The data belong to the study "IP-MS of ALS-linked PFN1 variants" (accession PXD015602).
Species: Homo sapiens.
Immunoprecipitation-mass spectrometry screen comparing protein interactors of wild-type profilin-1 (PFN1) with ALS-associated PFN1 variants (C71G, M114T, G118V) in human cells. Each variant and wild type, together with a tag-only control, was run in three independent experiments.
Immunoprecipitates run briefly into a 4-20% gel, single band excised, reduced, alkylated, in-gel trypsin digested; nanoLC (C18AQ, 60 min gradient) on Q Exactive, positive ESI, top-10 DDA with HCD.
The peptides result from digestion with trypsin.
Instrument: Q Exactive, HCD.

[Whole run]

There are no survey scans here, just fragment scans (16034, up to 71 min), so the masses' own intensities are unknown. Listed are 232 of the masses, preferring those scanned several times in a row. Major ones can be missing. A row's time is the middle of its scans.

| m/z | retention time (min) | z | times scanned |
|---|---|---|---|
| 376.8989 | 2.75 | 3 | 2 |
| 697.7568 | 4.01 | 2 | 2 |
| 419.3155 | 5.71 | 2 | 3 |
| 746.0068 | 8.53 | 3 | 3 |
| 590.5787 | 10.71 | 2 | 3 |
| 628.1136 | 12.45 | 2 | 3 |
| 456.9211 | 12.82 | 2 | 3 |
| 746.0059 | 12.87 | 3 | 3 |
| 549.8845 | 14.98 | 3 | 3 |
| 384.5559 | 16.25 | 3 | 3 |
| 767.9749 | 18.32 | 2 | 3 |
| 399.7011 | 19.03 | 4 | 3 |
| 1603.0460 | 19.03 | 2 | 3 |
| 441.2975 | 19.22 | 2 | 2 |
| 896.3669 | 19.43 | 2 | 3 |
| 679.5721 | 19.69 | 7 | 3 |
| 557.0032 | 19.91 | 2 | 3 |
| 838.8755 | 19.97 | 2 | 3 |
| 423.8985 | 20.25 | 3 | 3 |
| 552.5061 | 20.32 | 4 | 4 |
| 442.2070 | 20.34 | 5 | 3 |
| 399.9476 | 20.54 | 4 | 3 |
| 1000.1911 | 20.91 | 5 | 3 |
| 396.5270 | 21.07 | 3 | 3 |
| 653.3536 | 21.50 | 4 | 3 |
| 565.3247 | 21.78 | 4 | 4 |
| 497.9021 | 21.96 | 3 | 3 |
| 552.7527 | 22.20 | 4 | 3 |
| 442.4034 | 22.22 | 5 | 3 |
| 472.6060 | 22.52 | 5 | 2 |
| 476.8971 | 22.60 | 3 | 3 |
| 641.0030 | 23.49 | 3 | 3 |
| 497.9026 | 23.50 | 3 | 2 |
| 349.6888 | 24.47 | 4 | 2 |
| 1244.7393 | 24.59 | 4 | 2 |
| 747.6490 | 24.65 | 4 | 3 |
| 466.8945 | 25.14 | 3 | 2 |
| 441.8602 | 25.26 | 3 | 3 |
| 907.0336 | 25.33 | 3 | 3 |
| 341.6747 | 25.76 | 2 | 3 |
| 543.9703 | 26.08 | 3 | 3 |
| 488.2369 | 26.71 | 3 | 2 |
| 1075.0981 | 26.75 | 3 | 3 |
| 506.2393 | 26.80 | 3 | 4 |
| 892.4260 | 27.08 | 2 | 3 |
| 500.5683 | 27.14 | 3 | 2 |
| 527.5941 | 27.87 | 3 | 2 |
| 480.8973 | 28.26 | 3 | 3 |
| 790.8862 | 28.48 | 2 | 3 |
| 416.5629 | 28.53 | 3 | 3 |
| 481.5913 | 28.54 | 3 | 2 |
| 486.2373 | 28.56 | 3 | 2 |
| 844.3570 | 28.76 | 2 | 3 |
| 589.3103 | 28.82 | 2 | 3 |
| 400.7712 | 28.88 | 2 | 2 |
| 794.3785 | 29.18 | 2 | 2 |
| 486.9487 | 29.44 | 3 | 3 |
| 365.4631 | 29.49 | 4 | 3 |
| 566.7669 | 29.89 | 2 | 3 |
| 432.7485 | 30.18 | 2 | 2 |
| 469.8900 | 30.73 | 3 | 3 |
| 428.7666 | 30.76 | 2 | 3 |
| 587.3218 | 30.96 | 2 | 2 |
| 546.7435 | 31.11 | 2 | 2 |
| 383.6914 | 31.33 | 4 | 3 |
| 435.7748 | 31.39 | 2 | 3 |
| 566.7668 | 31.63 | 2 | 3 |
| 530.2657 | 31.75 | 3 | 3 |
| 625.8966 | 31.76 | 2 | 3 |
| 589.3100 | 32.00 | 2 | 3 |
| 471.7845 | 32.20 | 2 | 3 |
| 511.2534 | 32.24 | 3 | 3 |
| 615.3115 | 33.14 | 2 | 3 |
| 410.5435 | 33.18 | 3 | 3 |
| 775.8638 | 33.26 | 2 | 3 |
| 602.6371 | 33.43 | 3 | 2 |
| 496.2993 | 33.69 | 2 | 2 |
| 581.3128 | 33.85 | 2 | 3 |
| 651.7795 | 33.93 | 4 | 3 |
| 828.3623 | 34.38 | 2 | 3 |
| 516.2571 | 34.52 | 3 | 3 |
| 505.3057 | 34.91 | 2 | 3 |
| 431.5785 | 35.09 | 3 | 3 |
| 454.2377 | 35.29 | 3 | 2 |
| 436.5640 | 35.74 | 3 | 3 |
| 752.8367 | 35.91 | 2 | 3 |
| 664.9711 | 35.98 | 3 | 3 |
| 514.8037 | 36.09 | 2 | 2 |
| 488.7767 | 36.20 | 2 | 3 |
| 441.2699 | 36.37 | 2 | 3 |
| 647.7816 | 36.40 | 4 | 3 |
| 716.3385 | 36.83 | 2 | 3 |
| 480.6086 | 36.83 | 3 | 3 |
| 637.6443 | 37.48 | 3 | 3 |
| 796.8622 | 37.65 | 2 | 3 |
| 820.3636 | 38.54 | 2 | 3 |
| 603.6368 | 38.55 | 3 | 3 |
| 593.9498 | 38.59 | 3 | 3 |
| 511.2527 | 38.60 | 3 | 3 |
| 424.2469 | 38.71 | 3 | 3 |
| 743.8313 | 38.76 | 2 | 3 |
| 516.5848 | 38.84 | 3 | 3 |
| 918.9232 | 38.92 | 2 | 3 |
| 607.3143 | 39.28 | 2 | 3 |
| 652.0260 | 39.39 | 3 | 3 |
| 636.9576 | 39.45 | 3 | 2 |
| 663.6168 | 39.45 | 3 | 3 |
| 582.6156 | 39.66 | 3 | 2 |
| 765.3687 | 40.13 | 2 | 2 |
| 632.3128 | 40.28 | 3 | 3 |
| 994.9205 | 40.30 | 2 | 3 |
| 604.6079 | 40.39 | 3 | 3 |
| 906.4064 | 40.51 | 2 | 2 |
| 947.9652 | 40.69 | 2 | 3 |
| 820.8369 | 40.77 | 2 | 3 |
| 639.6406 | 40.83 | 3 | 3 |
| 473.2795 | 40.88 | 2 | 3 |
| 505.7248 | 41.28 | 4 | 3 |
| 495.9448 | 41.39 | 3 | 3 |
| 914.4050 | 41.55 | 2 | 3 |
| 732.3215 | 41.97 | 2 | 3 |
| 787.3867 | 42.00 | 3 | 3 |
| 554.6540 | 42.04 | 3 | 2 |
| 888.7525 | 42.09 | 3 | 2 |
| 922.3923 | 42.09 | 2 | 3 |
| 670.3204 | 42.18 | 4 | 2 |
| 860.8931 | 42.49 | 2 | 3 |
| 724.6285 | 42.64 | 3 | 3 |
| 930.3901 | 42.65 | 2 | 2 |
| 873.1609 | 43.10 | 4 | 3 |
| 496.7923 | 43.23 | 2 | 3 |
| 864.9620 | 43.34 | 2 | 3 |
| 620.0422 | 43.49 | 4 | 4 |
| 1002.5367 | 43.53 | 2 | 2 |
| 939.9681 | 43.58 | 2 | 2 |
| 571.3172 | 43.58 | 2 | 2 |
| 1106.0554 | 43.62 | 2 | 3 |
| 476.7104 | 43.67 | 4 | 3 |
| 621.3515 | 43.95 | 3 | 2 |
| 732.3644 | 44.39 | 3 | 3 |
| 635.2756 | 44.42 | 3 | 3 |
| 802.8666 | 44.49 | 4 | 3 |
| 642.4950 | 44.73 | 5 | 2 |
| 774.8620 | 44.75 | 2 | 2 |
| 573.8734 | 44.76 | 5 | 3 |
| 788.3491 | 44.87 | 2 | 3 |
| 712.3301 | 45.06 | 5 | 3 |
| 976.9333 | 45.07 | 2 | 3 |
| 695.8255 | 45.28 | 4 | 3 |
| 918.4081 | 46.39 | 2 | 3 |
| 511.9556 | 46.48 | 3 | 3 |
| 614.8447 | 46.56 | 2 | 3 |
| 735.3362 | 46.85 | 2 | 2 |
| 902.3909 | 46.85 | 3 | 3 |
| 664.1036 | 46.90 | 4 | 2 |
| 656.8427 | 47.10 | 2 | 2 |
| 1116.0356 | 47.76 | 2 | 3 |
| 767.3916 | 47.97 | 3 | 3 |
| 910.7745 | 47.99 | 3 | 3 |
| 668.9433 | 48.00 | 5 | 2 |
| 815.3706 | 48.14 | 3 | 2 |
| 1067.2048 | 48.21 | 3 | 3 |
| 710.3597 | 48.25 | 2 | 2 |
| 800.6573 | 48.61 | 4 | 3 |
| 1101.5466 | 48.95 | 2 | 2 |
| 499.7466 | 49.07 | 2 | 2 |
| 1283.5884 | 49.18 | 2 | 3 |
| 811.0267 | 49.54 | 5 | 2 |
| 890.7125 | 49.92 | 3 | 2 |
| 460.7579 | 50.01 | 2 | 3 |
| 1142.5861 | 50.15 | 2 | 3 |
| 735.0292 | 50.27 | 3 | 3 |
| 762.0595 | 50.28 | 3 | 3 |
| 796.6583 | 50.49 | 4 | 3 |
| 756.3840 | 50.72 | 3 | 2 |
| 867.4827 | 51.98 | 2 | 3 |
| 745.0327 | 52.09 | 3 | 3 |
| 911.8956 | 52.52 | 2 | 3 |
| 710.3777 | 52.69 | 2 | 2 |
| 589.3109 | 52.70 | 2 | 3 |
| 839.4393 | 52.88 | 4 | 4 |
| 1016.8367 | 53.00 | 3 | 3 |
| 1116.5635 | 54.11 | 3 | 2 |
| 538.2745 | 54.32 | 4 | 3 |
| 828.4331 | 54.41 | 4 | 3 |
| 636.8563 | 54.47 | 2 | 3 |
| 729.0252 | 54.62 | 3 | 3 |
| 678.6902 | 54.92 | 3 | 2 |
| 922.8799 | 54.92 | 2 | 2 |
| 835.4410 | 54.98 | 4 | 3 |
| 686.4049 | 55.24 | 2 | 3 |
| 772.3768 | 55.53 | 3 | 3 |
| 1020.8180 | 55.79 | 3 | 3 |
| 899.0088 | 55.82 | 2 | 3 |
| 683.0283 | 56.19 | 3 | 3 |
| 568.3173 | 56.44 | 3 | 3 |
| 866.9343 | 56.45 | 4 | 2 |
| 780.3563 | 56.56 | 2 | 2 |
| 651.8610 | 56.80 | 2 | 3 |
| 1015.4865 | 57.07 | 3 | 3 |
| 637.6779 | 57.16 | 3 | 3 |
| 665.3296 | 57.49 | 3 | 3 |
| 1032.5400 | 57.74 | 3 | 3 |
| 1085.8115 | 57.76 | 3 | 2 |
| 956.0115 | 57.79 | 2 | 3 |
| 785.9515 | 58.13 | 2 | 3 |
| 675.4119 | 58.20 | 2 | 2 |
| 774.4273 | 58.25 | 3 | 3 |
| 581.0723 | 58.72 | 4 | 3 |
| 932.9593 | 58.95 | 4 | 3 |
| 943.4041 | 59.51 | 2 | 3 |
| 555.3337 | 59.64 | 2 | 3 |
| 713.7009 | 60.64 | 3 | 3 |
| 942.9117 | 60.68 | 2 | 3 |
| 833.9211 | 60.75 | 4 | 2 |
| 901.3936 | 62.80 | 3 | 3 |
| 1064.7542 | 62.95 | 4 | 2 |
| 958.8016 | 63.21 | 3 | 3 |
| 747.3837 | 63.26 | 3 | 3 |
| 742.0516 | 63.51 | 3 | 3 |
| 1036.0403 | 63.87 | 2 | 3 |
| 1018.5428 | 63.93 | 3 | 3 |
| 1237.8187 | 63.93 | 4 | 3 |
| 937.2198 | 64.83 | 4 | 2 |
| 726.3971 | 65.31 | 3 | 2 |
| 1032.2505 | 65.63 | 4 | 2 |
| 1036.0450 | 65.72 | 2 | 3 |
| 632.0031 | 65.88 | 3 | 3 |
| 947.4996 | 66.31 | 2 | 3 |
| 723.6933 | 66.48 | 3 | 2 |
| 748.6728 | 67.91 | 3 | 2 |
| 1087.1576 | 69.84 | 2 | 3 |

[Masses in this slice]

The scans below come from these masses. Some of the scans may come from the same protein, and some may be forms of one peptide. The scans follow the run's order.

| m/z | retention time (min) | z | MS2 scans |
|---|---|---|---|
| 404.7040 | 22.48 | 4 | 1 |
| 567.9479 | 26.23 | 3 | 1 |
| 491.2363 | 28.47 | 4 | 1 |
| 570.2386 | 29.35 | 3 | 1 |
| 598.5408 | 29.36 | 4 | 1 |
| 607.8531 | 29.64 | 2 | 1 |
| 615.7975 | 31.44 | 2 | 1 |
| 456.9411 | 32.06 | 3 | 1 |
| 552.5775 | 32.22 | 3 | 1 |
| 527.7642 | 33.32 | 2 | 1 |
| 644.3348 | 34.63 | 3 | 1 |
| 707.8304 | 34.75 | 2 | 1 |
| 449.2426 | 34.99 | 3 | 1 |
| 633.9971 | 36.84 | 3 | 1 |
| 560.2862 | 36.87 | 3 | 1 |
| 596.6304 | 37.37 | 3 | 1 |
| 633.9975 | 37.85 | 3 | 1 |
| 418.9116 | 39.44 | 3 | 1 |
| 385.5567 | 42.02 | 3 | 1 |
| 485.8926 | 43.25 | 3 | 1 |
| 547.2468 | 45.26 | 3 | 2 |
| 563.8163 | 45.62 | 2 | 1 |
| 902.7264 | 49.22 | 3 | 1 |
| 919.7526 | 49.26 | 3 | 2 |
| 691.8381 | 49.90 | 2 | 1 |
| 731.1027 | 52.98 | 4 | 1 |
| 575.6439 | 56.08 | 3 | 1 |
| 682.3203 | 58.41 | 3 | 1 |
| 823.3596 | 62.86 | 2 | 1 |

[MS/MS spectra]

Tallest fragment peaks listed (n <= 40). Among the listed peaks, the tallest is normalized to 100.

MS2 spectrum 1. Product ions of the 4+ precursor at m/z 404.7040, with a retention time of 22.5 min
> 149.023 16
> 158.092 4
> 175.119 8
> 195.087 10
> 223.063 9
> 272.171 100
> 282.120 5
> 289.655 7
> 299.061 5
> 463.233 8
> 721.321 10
Assignment: GHSLGTASGNPHLDPR - fairly confident
Source protein: Deubiquitinating protein VCPIP1 (VCPIP1, Q96JH7)
What each peak is: 158.092 (y1-17); 175.119 (y1); 195.087 (b2); 272.171 (y2); 282.120 (b3); 463.233 (int PHLD)

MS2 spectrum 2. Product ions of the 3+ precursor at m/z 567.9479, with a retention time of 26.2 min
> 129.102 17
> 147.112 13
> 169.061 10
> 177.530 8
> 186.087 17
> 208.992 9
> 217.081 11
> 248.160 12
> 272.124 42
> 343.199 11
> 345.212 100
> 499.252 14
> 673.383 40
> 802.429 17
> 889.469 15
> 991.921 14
Assignment: VGDVQGQESESQLPTK - confident
Source protein: Deubiquitinating protein VCPIP1 (VCPIP1, Q96JH7)
What each peak is: 129.102 (a2); 147.112 (y1); 186.087 (int QG); 217.081 (int ES); 248.160 (y2); 272.124 (b3); 345.212 (y3); 499.252 (b5); 673.383 (y6); 802.429 (y7); 889.469 (y8)

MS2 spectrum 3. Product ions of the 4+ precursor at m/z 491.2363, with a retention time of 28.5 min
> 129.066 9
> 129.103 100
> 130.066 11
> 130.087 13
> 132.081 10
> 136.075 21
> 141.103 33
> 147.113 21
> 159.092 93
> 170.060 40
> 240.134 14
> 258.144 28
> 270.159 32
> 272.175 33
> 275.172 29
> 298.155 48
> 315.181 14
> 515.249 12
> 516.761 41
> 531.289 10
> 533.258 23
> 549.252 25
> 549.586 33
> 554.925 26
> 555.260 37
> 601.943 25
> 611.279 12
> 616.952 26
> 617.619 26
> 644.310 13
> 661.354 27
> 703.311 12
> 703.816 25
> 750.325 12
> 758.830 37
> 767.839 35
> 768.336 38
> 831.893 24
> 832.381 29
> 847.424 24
Assignment: LWKEEEDGQWKEEQK - confident
Source protein: Protein SEC13 homolog (SEC13, P55735)
What each peak is: 129.103 (y1-18); 130.087 (y1-17); 147.113 (y1); 159.092 (imm W); 258.144 (y2-17); 272.175 (a2); 275.172 (y2); 315.181 (int WK); 515.249 (y4-18); 516.761 (y8^2+); 533.258 (y4); 549.252 (b9-18^2+); 554.925 (y13^3+); 555.260 (y13^3+ isotope); 616.952 (y14^3+); 661.354 (y5); 703.311 (y11^2+); 758.830 (y12-18^2+); 767.839 (y12^2+); 768.336 (y12^2+ isotope); 831.893 (y13^2+)

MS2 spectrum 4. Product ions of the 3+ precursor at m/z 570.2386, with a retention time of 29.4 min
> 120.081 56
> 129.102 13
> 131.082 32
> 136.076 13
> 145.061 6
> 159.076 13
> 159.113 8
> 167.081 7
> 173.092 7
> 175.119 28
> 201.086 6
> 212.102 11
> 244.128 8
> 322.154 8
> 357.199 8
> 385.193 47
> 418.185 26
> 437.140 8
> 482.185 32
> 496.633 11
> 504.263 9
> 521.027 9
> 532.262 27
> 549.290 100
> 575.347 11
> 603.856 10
Assignment: no peptide assigned

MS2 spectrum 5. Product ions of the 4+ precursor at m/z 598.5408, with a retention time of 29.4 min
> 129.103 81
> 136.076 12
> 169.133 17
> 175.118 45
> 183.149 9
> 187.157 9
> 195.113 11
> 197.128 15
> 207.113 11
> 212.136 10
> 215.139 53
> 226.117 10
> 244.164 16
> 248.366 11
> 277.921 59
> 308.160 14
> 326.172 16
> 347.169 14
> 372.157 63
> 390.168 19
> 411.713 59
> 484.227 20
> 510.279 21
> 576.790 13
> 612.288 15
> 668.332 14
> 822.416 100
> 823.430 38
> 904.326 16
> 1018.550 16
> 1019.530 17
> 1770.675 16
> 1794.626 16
Assignment: ELM[Oxidation]PPQAGM[Oxidation]EKEPVPLQHGDR - fairly confident
Source protein: Deubiquitinating protein VCPIP1 (VCPIP1, Q96JH7)
What each peak is: 169.133 (int PV-28); 175.118 (y1); 195.113 (int PP); 197.128 (int PV); 215.139 (a2); 226.117 (int PQ); 326.172 (b3-64); 347.169 (y3); 372.157 (b3-18); 390.168 (b3); 411.713 (y7^2+); 484.227 (y4); 612.288 (y5); 822.416 (y7); 1018.550 (y9)

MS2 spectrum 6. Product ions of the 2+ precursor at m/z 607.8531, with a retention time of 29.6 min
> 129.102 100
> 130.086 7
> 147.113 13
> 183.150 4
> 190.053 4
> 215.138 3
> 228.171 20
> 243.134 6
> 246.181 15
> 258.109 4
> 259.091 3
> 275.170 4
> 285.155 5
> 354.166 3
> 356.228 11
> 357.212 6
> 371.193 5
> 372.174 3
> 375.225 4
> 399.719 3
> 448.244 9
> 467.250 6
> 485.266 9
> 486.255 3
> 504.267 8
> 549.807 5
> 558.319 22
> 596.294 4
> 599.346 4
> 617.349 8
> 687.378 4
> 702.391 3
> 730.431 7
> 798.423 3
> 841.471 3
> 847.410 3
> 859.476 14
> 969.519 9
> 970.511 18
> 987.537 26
Assignment: VKQELLEEVK - confident
Source protein: Vasodilator-stimulated phosphoprotein (VASP, P50552)
What each peak is: 129.102 (y1-18); 130.086 (y1-17); 147.113 (y1); 215.138 (int EL-28); 228.171 (b2); 243.134 (int EL); 246.181 (y2); 258.109 (int QE); 259.091 (int EE); 354.166 (int LEE-18); 356.228 (b3); 357.212 (y3-18); 371.193 (int QEL); 372.174 (int LEE); 375.225 (y3); 486.255 (y4-18); 504.267 (y4); 549.807 (y9-17^2+); 558.319 (y9^2+); 599.346 (precursor-17^2+); 617.349 (y5); 730.431 (y6); 841.471 (y7-18); 859.476 (y7); 969.519 (b8); 970.511 (y8-17); 987.537 (y8)

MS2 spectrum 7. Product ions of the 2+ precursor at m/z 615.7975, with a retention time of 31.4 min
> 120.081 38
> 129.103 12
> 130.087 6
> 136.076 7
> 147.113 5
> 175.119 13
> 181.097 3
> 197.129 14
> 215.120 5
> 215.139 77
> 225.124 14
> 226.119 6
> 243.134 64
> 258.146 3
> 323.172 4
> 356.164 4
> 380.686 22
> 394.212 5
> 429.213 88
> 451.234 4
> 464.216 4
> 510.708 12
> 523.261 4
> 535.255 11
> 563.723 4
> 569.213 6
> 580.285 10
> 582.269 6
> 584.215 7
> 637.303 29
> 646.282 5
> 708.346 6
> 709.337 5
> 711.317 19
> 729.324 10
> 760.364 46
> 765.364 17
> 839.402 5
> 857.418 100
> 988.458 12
Assignment: ELMPPQAGMEK - confident
Source protein: Deubiquitinating protein VCPIP1 (VCPIP1, Q96JH7)
What each peak is: 129.103 (y1-18); 130.087 (y1-17); 147.113 (y1); 215.139 (a2); 225.124 (b2-18); 226.119 (int PQ); 243.134 (b2); 258.146 (y2-18); 323.172 (int PPQ); 356.164 (b3-18); 380.686 (y7^2+); 394.212 (int PPQA); 429.213 (y8^2+); 464.216 (y4); 535.255 (y5); 582.269 (int PPQAGM); 646.282 (y6-17); 760.364 (y7); 839.402 (y8-18); 857.418 (y8); 988.458 (y9)

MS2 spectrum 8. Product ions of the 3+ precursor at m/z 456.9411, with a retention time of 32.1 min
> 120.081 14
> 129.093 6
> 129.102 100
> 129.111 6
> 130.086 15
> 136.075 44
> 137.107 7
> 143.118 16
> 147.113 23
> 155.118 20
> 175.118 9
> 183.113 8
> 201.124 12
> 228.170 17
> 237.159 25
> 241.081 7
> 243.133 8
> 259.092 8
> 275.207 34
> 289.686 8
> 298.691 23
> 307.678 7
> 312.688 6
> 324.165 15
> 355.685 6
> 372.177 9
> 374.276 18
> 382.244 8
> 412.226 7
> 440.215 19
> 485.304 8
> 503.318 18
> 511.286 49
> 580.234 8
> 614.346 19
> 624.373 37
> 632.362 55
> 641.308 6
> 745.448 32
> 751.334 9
Assignment: [Delta:H(2)C(2)]-VKQELLEEVKK - fairly confident
Source protein: Vasodilator-stimulated phosphoprotein (VASP, P50552)
What each peak is: 129.102 (y1-18); 130.086 (y1-17); 147.113 (y1); 183.113 (b3-17^2+); 228.170 (int VK); 237.159 (b2-17); 241.081 (int EE-18); 243.133 (int EL); 259.092 (int EE); 275.207 (y2); 307.678 (y5-18^2+); 312.688 (b5^2+); 372.177 (int LEE); 374.276 (y3); 382.244 (b3); 485.304 (y4-18); 503.318 (y4); 511.286 (b4); 614.346 (y5-18); 624.373 (b5); 632.362 (y5); 745.448 (y6)

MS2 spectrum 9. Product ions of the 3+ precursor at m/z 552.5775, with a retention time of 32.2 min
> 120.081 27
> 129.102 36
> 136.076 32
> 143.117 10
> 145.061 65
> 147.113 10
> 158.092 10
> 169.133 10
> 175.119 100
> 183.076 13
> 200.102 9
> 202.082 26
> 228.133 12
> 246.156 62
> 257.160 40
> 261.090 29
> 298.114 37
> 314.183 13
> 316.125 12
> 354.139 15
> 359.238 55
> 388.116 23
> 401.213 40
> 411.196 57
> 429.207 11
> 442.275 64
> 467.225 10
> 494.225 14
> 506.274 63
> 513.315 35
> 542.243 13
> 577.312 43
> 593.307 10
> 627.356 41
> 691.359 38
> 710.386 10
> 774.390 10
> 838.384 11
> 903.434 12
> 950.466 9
Assignment: SGGGGLMEEM[Oxidation]NAM[Oxidation]LAR - fairly confident
Source protein: Vasodilator-stimulated phosphoprotein (VASP, P50552)
What each peak is: 145.061 (b2); 158.092 (y1-17); 175.119 (y1); 202.082 (b3); 228.133 (int GGL); 246.156 (y2); 261.090 (int ME); 298.114 (b5-18); 316.125 (b5); 359.238 (y3); 401.213 (a6); 411.196 (b6-18); 429.207 (b6); 442.275 (y4-64); 506.274 (y4); 513.315 (y5-64); 542.243 (b7-18); 577.312 (y5); 627.356 (y6-64); 691.359 (y6); 774.390 (y7-64); 838.384 (y7); 903.434 (y8-64)

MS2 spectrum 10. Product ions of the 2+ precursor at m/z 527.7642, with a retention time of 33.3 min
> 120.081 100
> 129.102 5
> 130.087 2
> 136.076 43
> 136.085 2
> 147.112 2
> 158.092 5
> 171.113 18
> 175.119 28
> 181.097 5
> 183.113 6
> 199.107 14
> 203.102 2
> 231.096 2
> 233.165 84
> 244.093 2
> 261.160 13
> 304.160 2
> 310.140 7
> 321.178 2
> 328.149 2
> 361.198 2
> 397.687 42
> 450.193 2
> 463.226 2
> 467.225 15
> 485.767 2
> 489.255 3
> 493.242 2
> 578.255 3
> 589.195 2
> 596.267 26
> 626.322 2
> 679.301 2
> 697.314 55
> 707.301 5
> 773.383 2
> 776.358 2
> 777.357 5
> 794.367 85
Assignment: FLPTEYER - confident
Source protein: Formin-like protein 1 (FMNL1, O95466)
What each peak is: 120.081 (imm F); 136.076 (imm Y); 158.092 (y1-17); 171.113 (int PT-28); 175.119 (y1); 181.097 (int PT-18); 199.107 (int PT); 203.102 (int TE-28); 231.096 (int TE); 233.165 (a2); 261.160 (b2); 304.160 (y2); 310.140 (int PTE-18); 328.149 (int PTE); 397.687 (y6^2+); 450.193 (y3-17); 467.225 (y3); 578.255 (y4-18); 596.267 (y4); 679.301 (y5-18); 697.314 (y5); 776.358 (y6-18); 794.367 (y6)

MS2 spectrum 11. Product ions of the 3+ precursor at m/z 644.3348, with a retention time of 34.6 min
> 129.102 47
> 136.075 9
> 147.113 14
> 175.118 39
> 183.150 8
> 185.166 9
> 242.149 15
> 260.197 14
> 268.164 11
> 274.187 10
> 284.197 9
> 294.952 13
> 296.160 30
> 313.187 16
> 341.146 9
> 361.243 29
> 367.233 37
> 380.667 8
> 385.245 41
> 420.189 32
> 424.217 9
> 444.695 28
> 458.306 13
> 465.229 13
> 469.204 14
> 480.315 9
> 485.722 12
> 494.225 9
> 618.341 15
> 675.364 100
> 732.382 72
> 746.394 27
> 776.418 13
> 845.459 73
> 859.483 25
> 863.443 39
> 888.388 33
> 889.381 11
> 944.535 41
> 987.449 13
Assignment: KM[Dioxidation]QPDQQVVINC[Carbamidomethyl]AIVR - fairly confident
Source protein: Vasodilator-stimulated phosphoprotein (VASP, P50552)
What each peak is: 175.118 (y1); 274.187 (y2); 284.197 (int AIV); 341.146 (int QPD); 380.667 (b6^2+); 420.189 (b3); 444.695 (b7^2+); 458.306 (y4); 469.204 (int QPDQ); 485.722 (b8-17^2+); 494.225 (b8^2+); 618.341 (y5); 732.382 (y6); 845.459 (y7); 888.388 (b7); 944.535 (y8); 987.449 (b8)

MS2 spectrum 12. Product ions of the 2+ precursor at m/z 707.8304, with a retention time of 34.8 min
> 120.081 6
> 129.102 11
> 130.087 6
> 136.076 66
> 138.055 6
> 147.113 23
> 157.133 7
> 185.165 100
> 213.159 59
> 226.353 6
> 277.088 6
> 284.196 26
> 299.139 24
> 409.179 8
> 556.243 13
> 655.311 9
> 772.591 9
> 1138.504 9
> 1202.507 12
Assignment: LVAAM[Oxidation]EEVFM[Oxidation]DK - confident
Source protein: Deubiquitinating protein VCPIP1 (VCPIP1, Q96JH7)
What each peak is: 120.081 (imm F); 129.102 (y1-18); 130.087 (y1-17); 147.113 (y1); 185.165 (a2); 213.159 (b2); 284.196 (b3); 409.179 (y3); 556.243 (y4); 655.311 (y5); 1138.504 (y10-64); 1202.507 (y10)

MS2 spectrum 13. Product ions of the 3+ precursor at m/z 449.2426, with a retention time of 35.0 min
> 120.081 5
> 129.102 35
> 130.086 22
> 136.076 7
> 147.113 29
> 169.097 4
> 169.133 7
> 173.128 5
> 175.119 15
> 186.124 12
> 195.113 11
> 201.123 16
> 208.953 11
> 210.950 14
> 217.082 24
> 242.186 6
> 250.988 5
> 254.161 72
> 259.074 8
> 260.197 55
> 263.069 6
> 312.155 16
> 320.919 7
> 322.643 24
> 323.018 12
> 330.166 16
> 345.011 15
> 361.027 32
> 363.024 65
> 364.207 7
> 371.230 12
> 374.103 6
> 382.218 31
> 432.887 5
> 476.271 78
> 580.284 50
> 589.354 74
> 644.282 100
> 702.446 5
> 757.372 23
Assignment: RPQM[Oxidation]DLISELK - confident
Source protein: Formin-like protein 1 (FMNL1, O95466)
What each peak is: 129.102 (y1-18); 130.086 (y1-17); 147.113 (y1); 173.128 (int IS-28); 201.123 (int IS); 217.082 (int SE); 242.186 (y2-18); 254.161 (b2); 260.197 (y2); 263.069 (int M[Oxidation]D); 312.155 (int ISE-18); 322.643 (b5^2+); 330.166 (int ISE); 364.207 (b3-18); 371.230 (y3-18); 382.218 (b3); 476.271 (y4); 580.284 (b5-64); 589.354 (y5); 644.282 (b5); 702.446 (y6); 757.372 (b6)

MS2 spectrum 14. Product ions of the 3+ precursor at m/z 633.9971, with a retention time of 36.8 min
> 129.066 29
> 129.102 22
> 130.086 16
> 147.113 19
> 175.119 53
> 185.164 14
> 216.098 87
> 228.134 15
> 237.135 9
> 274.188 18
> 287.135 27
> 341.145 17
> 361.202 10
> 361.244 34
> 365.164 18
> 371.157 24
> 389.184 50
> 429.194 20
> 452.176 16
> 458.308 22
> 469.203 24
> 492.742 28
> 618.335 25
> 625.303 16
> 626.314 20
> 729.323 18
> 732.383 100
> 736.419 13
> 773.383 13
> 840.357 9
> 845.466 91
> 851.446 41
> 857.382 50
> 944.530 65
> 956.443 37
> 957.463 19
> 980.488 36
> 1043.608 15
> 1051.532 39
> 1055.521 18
Against scan 11, this peptide measures about 31.01 Da lighter. Shared peaks include that scan's y1, y2, y4, y5, y6, y7 and y8. Moved by the same mass, divided by the ion's charge: scan 11's b3 to 389.184, b6^2+ to 365.164, b7 to 857.382, b7^2+ to 429.194, b8 to 956.443.
Assignment: KMQ[Deamidated]PDQQVVINC[Carbamidomethyl]AIVR - fairly confident
Source protein: Vasodilator-stimulated phosphoprotein (VASP, P50552)
What each peak is: 175.119 (y1); 228.134 (int QV); 274.188 (y2); 341.145 (int PDQ); 365.164 (b6^2+); 389.184 (b3); 429.194 (b7^2+); 458.308 (y4); 469.203 (int PDQQ); 618.335 (y5); 729.323 (b6); 732.383 (y6); 840.357 (b7-17); 845.466 (y7); 857.382 (b7); 944.530 (y8); 956.443 (b8); 1043.608 (y9); 1055.521 (b9)

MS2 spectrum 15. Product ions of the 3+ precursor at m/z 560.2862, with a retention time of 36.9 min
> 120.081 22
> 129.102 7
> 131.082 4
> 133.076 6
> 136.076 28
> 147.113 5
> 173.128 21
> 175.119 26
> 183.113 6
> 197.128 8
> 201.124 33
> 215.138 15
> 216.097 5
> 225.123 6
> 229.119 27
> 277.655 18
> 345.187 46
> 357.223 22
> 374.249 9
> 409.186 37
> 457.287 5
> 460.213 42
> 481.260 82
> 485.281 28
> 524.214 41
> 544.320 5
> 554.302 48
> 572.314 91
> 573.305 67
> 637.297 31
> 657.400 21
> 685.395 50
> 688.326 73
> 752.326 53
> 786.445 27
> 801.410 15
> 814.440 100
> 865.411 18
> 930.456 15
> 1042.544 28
Assignment: RTVQSLEIDLDSM[Oxidation]R - confident
Source protein: Keratin, type I cytoskeletal 18 (KRT18, P05783) (or a close relative)
What each peak is: 173.128 (int TV-28); 175.119 (y1); 183.113 (int TV-18); 201.124 (int TV); 216.097 (int QS); 229.119 (int ID); 277.655 (b5-18^2+); 345.187 (y3-64); 357.223 (b3); 409.186 (y3); 457.287 (a4); 460.213 (y4-64); 485.281 (b4); 524.214 (y4); 544.320 (a5); 554.302 (b5-18); 572.314 (b5); 637.297 (y5); 657.400 (a6); 685.395 (b6); 688.326 (y6-64); 752.326 (y6); 786.445 (a7); 801.410 (y7-64); 814.440 (b7); 865.411 (y7); 930.456 (y8-64); 1042.544 (b9)

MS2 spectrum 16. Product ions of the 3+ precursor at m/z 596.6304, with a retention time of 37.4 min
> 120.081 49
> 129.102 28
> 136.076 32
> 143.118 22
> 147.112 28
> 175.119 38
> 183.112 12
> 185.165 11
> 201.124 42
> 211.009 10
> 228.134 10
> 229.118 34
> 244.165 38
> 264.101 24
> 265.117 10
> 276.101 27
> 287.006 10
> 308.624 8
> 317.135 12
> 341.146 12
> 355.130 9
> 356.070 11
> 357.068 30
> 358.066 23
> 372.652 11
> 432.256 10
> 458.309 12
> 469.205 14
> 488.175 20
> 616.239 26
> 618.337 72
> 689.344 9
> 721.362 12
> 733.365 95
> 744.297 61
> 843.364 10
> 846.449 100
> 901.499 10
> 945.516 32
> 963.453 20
Relative to scan 14, this peptide measures about 112.10 Da lighter. Recurring here: that scan's y1, y4 and y5. Moved by the same mass: scan 14's y7 to 733.365 (y6 here).
Assignment: M[Oxidation]QPDQQVVIN[Deamidated]C[Carbamidomethyl]AIVR - confident
Source protein: Vasodilator-stimulated phosphoprotein (VASP, P50552)
What each peak is: 175.119 (y1); 201.124 (int IN[Deamidated]-28); 228.134 (int QV); 229.118 (int IN[Deamidated]); 276.101 (b2); 341.146 (int QPD); 458.309 (y4); 469.205 (int QPDQ); 488.175 (b4); 616.239 (b5); 618.337 (y5); 733.365 (y6); 744.297 (b6); 843.364 (b7); 846.449 (y7); 945.516 (y8)

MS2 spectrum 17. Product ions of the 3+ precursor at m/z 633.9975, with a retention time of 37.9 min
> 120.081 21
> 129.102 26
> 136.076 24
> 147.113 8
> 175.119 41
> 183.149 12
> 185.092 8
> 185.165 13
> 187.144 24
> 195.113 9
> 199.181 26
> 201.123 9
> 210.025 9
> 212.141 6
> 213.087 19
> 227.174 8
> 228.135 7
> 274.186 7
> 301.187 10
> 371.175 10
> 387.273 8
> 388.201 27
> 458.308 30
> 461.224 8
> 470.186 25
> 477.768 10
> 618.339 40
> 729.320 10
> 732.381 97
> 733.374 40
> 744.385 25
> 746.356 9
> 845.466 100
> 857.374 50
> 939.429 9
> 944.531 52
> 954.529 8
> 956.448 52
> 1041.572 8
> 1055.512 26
The same precursor as scan 14. A modification may sit on another residue here, which would move the fragments between the two sites. Shared peaks include scan 14's b9, y1, y2, y4, y5, y6, y7 and y8.
Assignment: KMQPDQ[Deamidated]QVVINC[Carbamidomethyl]AIVR - fairly confident; or KMQPDQQ[Deamidated]VVINC[Carbamidomethyl]AIVR - doubtful
The fragments leave the site open.
Source protein: Vasodilator-stimulated phosphoprotein (VASP, P50552)
What each peak is under the best match: 175.119 (y1); 185.092 (int PD-28); 213.087 (int PD); 228.135 (int QV); 274.186 (y2); 371.175 (b3-17); 387.273 (y3); 388.201 (b3); 458.308 (y4); 470.186 (int QPDQ[Deamidated]); 618.339 (y5); 729.320 (b6); 732.381 (y6); 845.466 (y7); 857.374 (b7); 939.429 (b8-17); 944.531 (y8); 956.448 (b8); 1055.512 (b9)

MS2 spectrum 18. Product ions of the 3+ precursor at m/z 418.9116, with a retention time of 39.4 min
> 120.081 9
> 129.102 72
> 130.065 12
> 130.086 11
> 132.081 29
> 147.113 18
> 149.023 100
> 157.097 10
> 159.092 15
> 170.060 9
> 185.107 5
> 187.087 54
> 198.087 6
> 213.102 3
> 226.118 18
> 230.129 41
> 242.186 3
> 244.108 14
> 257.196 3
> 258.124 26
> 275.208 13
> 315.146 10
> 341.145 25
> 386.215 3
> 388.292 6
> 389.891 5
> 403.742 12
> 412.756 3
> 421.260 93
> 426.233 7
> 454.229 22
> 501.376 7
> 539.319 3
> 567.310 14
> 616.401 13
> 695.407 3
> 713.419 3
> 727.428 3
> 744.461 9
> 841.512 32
Assignment: AWGVPQDLIKK - confident
Source protein: Deubiquitinating protein VCPIP1 (VCPIP1, Q96JH7)
What each peak is: 129.102 (y1-18); 130.086 (y1-17); 147.113 (y1); 157.097 (int GV); 159.092 (imm W); 226.118 (int PQ); 230.129 (a2); 242.186 (int IK); 244.108 (int WG); 257.196 (y2-18); 258.124 (b2); 275.208 (y2); 315.146 (b3); 341.145 (int PQD); 388.292 (y3); 421.260 (y7^2+); 454.229 (int PQDL); 501.376 (y4); 567.310 (int PQDLI); 616.401 (y5); 695.407 (int PQDLIK); 727.428 (y6-17); 744.461 (y6); 841.512 (y7)

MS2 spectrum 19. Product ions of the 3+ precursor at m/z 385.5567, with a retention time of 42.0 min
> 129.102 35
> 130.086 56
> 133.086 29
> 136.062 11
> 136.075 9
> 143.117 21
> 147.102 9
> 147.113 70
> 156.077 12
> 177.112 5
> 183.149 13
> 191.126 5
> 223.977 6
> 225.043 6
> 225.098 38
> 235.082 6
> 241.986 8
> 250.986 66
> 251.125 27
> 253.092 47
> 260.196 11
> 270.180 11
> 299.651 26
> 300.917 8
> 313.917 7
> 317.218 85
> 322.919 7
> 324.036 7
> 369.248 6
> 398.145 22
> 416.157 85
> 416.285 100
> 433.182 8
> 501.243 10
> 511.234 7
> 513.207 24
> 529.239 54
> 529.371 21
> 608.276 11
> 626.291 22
Assignment: N[Deamidated]HYIPLVGIK - confident
Source protein: Deubiquitinating protein VCPIP1 (VCPIP1, Q96JH7)
What each peak is: 129.102 (y1-18); 130.086 (y1-17); 136.075 (imm Y); 147.113 (y1); 225.098 (a2); 235.082 (b2-18); 253.092 (b2); 260.196 (y2); 270.180 (int LVG); 317.218 (y3); 398.145 (b3-18); 416.157 (b3); 416.285 (y4); 501.243 (a4); 511.234 (b4-18); 529.239 (b4); 529.371 (y5); 608.276 (b5-18); 626.291 (b5)

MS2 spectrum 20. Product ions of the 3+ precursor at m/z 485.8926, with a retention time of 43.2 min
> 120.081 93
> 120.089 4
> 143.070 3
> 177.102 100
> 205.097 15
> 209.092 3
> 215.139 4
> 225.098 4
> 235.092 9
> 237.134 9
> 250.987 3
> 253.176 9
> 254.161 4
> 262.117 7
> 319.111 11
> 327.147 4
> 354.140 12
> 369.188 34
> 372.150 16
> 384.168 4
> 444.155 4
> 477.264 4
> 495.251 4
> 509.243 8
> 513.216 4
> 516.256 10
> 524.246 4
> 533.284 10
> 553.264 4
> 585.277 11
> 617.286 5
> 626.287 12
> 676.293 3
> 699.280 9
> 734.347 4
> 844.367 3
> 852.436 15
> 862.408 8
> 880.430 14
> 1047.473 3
Assignment: no confident match

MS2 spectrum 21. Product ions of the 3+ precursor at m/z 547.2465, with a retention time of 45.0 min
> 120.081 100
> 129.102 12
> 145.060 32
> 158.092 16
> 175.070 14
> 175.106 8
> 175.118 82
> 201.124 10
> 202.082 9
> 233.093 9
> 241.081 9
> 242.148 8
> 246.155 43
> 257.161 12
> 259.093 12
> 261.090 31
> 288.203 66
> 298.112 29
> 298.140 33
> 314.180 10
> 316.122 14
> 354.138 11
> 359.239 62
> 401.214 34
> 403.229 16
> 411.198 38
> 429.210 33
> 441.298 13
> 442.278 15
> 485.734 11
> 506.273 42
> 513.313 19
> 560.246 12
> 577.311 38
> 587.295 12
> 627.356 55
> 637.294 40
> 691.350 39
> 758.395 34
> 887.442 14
Against scan 9, the neutral mass is about 15.99 Da lighter. The peaks in common include scan 9's b5, b6, y1, y2, y3, y4, y5 and y6.
Assignment: SGGGGLMEEMNAM[Oxidation]LAR - confident
Source protein: Vasodilator-stimulated phosphoprotein (VASP, P50552)
What each peak is: 145.060 (b2); 158.092 (y1-17); 175.118 (y1); 202.082 (b3); 233.093 (int ME-28); 241.081 (int EE-18); 246.155 (y2); 259.093 (int EE); 261.090 (int ME); 298.112 (b5-18); 316.122 (b5); 359.239 (y3); 401.214 (a6); 411.198 (b6-18); 429.210 (b6); 442.278 (y4-64); 506.273 (y4); 513.313 (y5-64); 560.246 (b7); 577.311 (y5); 627.356 (y6-64); 691.350 (y6); 758.395 (y7-64); 887.442 (y8-64)

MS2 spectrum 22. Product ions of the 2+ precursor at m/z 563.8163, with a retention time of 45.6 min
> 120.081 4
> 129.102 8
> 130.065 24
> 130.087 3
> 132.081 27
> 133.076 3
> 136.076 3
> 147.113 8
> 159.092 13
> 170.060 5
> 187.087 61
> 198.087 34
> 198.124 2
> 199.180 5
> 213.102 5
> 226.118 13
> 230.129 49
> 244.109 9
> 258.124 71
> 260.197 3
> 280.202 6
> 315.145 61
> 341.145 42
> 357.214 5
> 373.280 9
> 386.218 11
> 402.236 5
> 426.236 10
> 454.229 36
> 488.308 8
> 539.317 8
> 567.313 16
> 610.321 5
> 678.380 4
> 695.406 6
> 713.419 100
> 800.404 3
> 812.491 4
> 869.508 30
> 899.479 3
Against scan 18, this peptide measures about 128.09 Da lighter. Recurring here: that scan's b2, b3 and y1. Shifted by that mass, divided by the ion's charge: scan 18's y3 to 260.197 (y2 here), y4 to 373.280 (y3 here), y5 to 488.308 (y4 here), y7 to 713.419 (y6 here), y7^2+ to 357.214 (y6^2+ here).
Assignment: AWGVPQDLIK - confident
Source protein: Deubiquitinating protein VCPIP1 (VCPIP1, Q96JH7)
What each peak is: 129.102 (y1-18); 130.087 (y1-17); 147.113 (y1); 159.092 (imm W); 198.124 (int PQ-28); 226.118 (int PQ); 230.129 (a2); 244.109 (int WG); 258.124 (b2); 260.197 (y2); 315.145 (b3); 341.145 (int PQD); 357.214 (y6^2+); 373.280 (y3); 454.229 (int PQDL); 488.308 (y4); 567.313 (int PQDLI); 695.406 (y6-18); 713.419 (y6); 812.491 (y7); 869.508 (y8)

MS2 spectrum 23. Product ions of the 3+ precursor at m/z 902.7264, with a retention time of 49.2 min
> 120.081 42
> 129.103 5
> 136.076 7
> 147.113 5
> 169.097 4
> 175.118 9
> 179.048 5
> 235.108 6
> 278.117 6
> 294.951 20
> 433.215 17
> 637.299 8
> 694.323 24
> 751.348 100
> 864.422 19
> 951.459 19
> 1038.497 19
Assignment: unidentified

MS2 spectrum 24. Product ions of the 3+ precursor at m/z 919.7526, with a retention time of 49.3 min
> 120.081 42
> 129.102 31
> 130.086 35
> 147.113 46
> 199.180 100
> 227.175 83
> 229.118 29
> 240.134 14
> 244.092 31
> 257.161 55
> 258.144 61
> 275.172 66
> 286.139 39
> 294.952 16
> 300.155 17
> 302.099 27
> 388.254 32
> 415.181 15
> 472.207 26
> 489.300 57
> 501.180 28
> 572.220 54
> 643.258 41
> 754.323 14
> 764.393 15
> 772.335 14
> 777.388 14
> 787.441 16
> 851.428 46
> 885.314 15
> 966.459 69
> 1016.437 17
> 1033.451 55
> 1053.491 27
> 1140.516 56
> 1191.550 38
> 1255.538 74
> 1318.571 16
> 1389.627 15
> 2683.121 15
Assignment: LLEDGEDFNLGDALDSSN[Deamidated]SM[Oxidation]QTIQK - confident
Source protein: Keratin, type I cytoskeletal 18 (KRT18, P05783) (or a close relative)
What each peak is: 120.081 (imm F); 129.102 (y1-18); 130.086 (y1-17); 147.113 (y1); 199.180 (a2); 227.175 (b2); 229.118 (int LD); 244.092 (int GDA); 257.161 (y2-18); 258.144 (y2-17); 275.172 (y2); 286.139 (int LGD); 300.155 (int DAL); 302.099 (int EDG); 388.254 (y3); 415.181 (int LEDG); 489.300 (y4); 754.323 (b7-18); 764.393 (y6); 772.335 (b7); 851.428 (y7); 966.459 (y8); 1016.437 (b9-17); 1033.451 (b9); 1053.491 (y9); 1140.516 (y10); 1191.550 (y11-64); 1255.538 (y11); 1318.571 (b12); 1389.627 (b13)

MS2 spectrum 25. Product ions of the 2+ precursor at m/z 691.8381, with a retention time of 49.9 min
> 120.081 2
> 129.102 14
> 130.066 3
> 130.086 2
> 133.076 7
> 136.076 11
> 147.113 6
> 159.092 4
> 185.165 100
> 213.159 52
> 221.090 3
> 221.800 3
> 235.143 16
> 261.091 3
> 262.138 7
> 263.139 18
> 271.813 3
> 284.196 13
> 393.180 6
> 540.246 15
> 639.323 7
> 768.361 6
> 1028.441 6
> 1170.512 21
Against scan 12, this peptide measures about 31.98 Da lighter. Shared peaks include that scan's b2, b3 and y1. Moved by the same mass: scan 12's y10 to 1170.512.
Assignment: LVAAMEEVFMDK - confident
Source protein: Deubiquitinating protein VCPIP1 (VCPIP1, Q96JH7)
What each peak is: 120.081 (imm F); 129.102 (y1-18); 130.086 (y1-17); 147.113 (y1); 185.165 (a2); 213.159 (b2); 261.091 (int ME); 262.138 (y2); 284.196 (b3); 393.180 (y3); 540.246 (y4); 639.323 (y5); 768.361 (y6); 1028.441 (y8); 1170.512 (y10)

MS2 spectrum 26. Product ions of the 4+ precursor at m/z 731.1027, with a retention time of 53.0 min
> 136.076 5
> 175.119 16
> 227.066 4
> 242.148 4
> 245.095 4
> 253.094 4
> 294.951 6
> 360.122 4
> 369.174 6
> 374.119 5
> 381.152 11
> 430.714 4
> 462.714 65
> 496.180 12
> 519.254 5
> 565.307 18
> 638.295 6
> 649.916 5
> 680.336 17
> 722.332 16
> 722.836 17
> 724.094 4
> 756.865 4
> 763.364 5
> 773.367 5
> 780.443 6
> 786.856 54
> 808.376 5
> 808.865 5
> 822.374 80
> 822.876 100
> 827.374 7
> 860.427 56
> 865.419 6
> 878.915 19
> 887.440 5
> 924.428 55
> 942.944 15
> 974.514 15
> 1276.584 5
Assignment: DQHDTFFLRDPAEALQLPM[Oxidation]DYVQR - confident
Source protein: Phenylalanine--tRNA ligase alpha subunit (FARSA, Q9Y285)
What each peak is: 136.076 (imm Y); 175.119 (y1); 227.066 (b2-17); 242.148 (int LQ); 245.095 (int PM[Oxidation]); 253.094 (int HD); 360.122 (int PM[Oxidation]D); 369.174 (int PAEA); 381.152 (b3); 430.714 (y7-64^2+); 462.714 (y7^2+); 496.180 (b4); 519.254 (y8^2+); 565.307 (y4); 638.295 (b10^2+); 680.336 (y5); 722.332 (b12^2+); 722.836 (b12^2+ isotope); 786.856 (b13^2+); 822.374 (b14^2+); 822.876 (b14^2+ isotope); 827.374 (y6); 860.427 (y7-64); 878.915 (b15^2+); 924.428 (y7); 942.944 (b16^2+)

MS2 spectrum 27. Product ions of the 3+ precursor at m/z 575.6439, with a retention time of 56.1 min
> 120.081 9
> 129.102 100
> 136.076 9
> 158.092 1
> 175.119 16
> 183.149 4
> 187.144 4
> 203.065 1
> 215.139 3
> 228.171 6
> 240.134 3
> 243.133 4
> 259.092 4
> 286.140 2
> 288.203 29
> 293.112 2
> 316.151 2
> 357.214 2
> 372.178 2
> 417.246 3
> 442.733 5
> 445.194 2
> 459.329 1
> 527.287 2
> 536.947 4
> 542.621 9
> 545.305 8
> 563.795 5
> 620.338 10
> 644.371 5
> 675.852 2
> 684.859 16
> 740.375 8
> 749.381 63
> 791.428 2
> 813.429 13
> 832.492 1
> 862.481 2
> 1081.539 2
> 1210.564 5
Assignment: VKEEIIEAFVQELR plus a sodium ion in place of a proton (+21.982 Da), site not determined - fairly confident
Source protein: Vasodilator-stimulated phosphoprotein (VASP, P50552)
What each peak is: 120.081 (imm F); 158.092 (y1-17); 175.119 (y1); 215.139 (int EI-28); 228.171 (b2); 243.133 (int EI); 259.092 (int EE); 288.203 (y2); 357.214 (b3); 372.178 (int EEI); 417.246 (y3); 527.287 (y4-18); 542.621 (y13^3+); 545.305 (y4); 563.795 (y9^2+); 620.338 (y10^2+); 644.371 (y5); 675.852 (y11-18^2+); 684.859 (y11^2+); 740.375 (y12-18^2+); 749.381 (y12^2+); 813.429 (y13^2+); 862.481 (y7)

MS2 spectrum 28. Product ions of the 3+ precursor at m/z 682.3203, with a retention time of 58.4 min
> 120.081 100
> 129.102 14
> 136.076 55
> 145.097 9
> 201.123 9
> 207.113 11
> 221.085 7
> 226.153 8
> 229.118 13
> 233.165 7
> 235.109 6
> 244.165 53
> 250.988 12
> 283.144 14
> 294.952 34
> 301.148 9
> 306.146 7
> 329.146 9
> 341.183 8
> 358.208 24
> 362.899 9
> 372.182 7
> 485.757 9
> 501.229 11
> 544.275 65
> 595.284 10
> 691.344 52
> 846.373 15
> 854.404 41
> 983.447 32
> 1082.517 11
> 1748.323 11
Assignment: TAQEAFESVVEYFGENPK - confident
Source protein: Formin-like protein 1 (FMNL1, O95466)
What each peak is: 120.081 (imm F); 129.102 (y1-18); 136.076 (imm Y); 145.097 (a2); 201.123 (int VE-28); 226.153 (y2-18); 229.118 (int VE); 244.165 (y2); 283.144 (b3-18); 301.148 (b3); 329.146 (int AQE); 341.183 (y3-17); 358.208 (y3); 501.229 (b5); 544.275 (y5); 691.344 (y6); 846.373 (b8-18); 854.404 (y7); 983.447 (y8); 1082.517 (y9)

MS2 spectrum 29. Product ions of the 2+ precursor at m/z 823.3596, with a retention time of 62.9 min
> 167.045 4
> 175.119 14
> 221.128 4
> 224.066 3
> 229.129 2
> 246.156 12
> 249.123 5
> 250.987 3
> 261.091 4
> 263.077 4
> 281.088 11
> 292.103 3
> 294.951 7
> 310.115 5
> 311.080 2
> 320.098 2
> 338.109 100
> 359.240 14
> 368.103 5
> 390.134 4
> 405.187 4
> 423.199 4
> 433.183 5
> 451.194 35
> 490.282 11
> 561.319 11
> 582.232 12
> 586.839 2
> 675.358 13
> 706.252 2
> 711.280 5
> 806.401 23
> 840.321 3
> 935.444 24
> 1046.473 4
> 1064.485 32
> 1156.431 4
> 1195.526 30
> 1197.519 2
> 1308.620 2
Assignment: unknown

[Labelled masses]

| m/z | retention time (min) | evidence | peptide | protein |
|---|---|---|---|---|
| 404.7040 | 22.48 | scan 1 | GHSLGTASGNPHLDPR | VCPIP1 |
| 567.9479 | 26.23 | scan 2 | VGDVQGQESESQLPTK | VCPIP1 |
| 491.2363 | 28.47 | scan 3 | LWKEEEDGQWKEEQK | SEC13 |
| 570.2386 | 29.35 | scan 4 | not assigned | - |
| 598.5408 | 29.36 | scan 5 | ELM[Oxidation]PPQAGM[Oxidation]EKEPVPLQHGDR | VCPIP1 |
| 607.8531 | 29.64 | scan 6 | VKQELLEEVK | VASP |
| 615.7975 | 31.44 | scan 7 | ELMPPQAGMEK | VCPIP1 |
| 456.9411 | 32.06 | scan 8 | [Delta:H(2)C(2)]-VKQELLEEVKK | VASP |
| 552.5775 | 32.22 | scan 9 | SGGGGLMEEM[Oxidation]NAM[Oxidation]LAR | VASP |
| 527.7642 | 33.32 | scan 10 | FLPTEYER | FMNL1 |
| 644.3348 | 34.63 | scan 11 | KM[Dioxidation]QPDQQVVINC[Carbamidomethyl]AIVR | VASP |
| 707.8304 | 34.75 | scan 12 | LVAAM[Oxidation]EEVFM[Oxidation]DK | VCPIP1 |
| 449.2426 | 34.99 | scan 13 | RPQM[Oxidation]DLISELK | FMNL1 |
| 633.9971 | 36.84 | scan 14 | KMQ[Deamidated]PDQQVVINC[Carbamidomethyl]AIVR | VASP |
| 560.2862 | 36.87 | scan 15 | RTVQSLEIDLDSM[Oxidation]R | KRT18 (or a close relative) |
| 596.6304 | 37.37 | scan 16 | M[Oxidation]QPDQQVVIN[Deamidated]C[Carbamidomethyl]AIVR | VASP |
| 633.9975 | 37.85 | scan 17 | KMQPDQ[Deamidated]QVVINC[Carbamidomethyl]AIVR (site uncertain) | VASP |
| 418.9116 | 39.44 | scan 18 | AWGVPQDLIKK | VCPIP1 |
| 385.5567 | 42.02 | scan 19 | N[Deamidated]HYIPLVGIK | VCPIP1 |
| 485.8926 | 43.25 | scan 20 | not assigned | - |
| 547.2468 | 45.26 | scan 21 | SGGGGLMEEMNAM[Oxidation]LAR | VASP |
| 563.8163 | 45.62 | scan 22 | AWGVPQDLIK | VCPIP1 |
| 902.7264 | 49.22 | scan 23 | not assigned | - |
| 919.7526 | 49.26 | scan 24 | LLEDGEDFNLGDALDSSN[Deamidated]SM[Oxidation]QTIQK | KRT18 (or a close relative) |
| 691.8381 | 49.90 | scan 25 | LVAAMEEVFMDK | VCPIP1 |
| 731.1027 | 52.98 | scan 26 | DQHDTFFLRDPAEALQLPM[Oxidation]DYVQR | FARSA |
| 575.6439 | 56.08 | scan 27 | VKEEIIEAFVQELR plus a sodium ion in place of a proton (+21.982 Da), site not determined | VASP |
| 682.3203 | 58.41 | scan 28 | TAQEAFESVVEYFGENPK | FMNL1 |
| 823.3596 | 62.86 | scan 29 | not assigned | - |

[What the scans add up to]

- Scans 1, 2, 5, 7, 12, 18, 19, 22 and 25: 8 peptides of Deubiquitinating protein VCPIP1 (VCPIP1, Q96JH7). These scans cover residues 353-362, 377-387, 413-424, 676-691, 825-845 and 1029-1044 of its 1222 residues.
- Scans 6, 8, 9, 11, 14, 16, 17, 21 and 27: 6 peptides of Vasodilator-stimulated phosphoprotein (VASP, P50552). These scans cover residues 53-68, 258-273, 347-357 and 362-375 of its 380 residues.
- Scans 10, 13 and 28: 3 peptides of Formin-like protein 1 (FMNL1, O95466). These scans cover residues 755-762, 962-979 and 1037-1047 of its 1100 residues.
- Scans 15 and 24: 2 peptides of Keratin, type I cytoskeletal 18 (KRT18, P05783). These scans cover residues 301-314 and 383-407 of its 430 residues.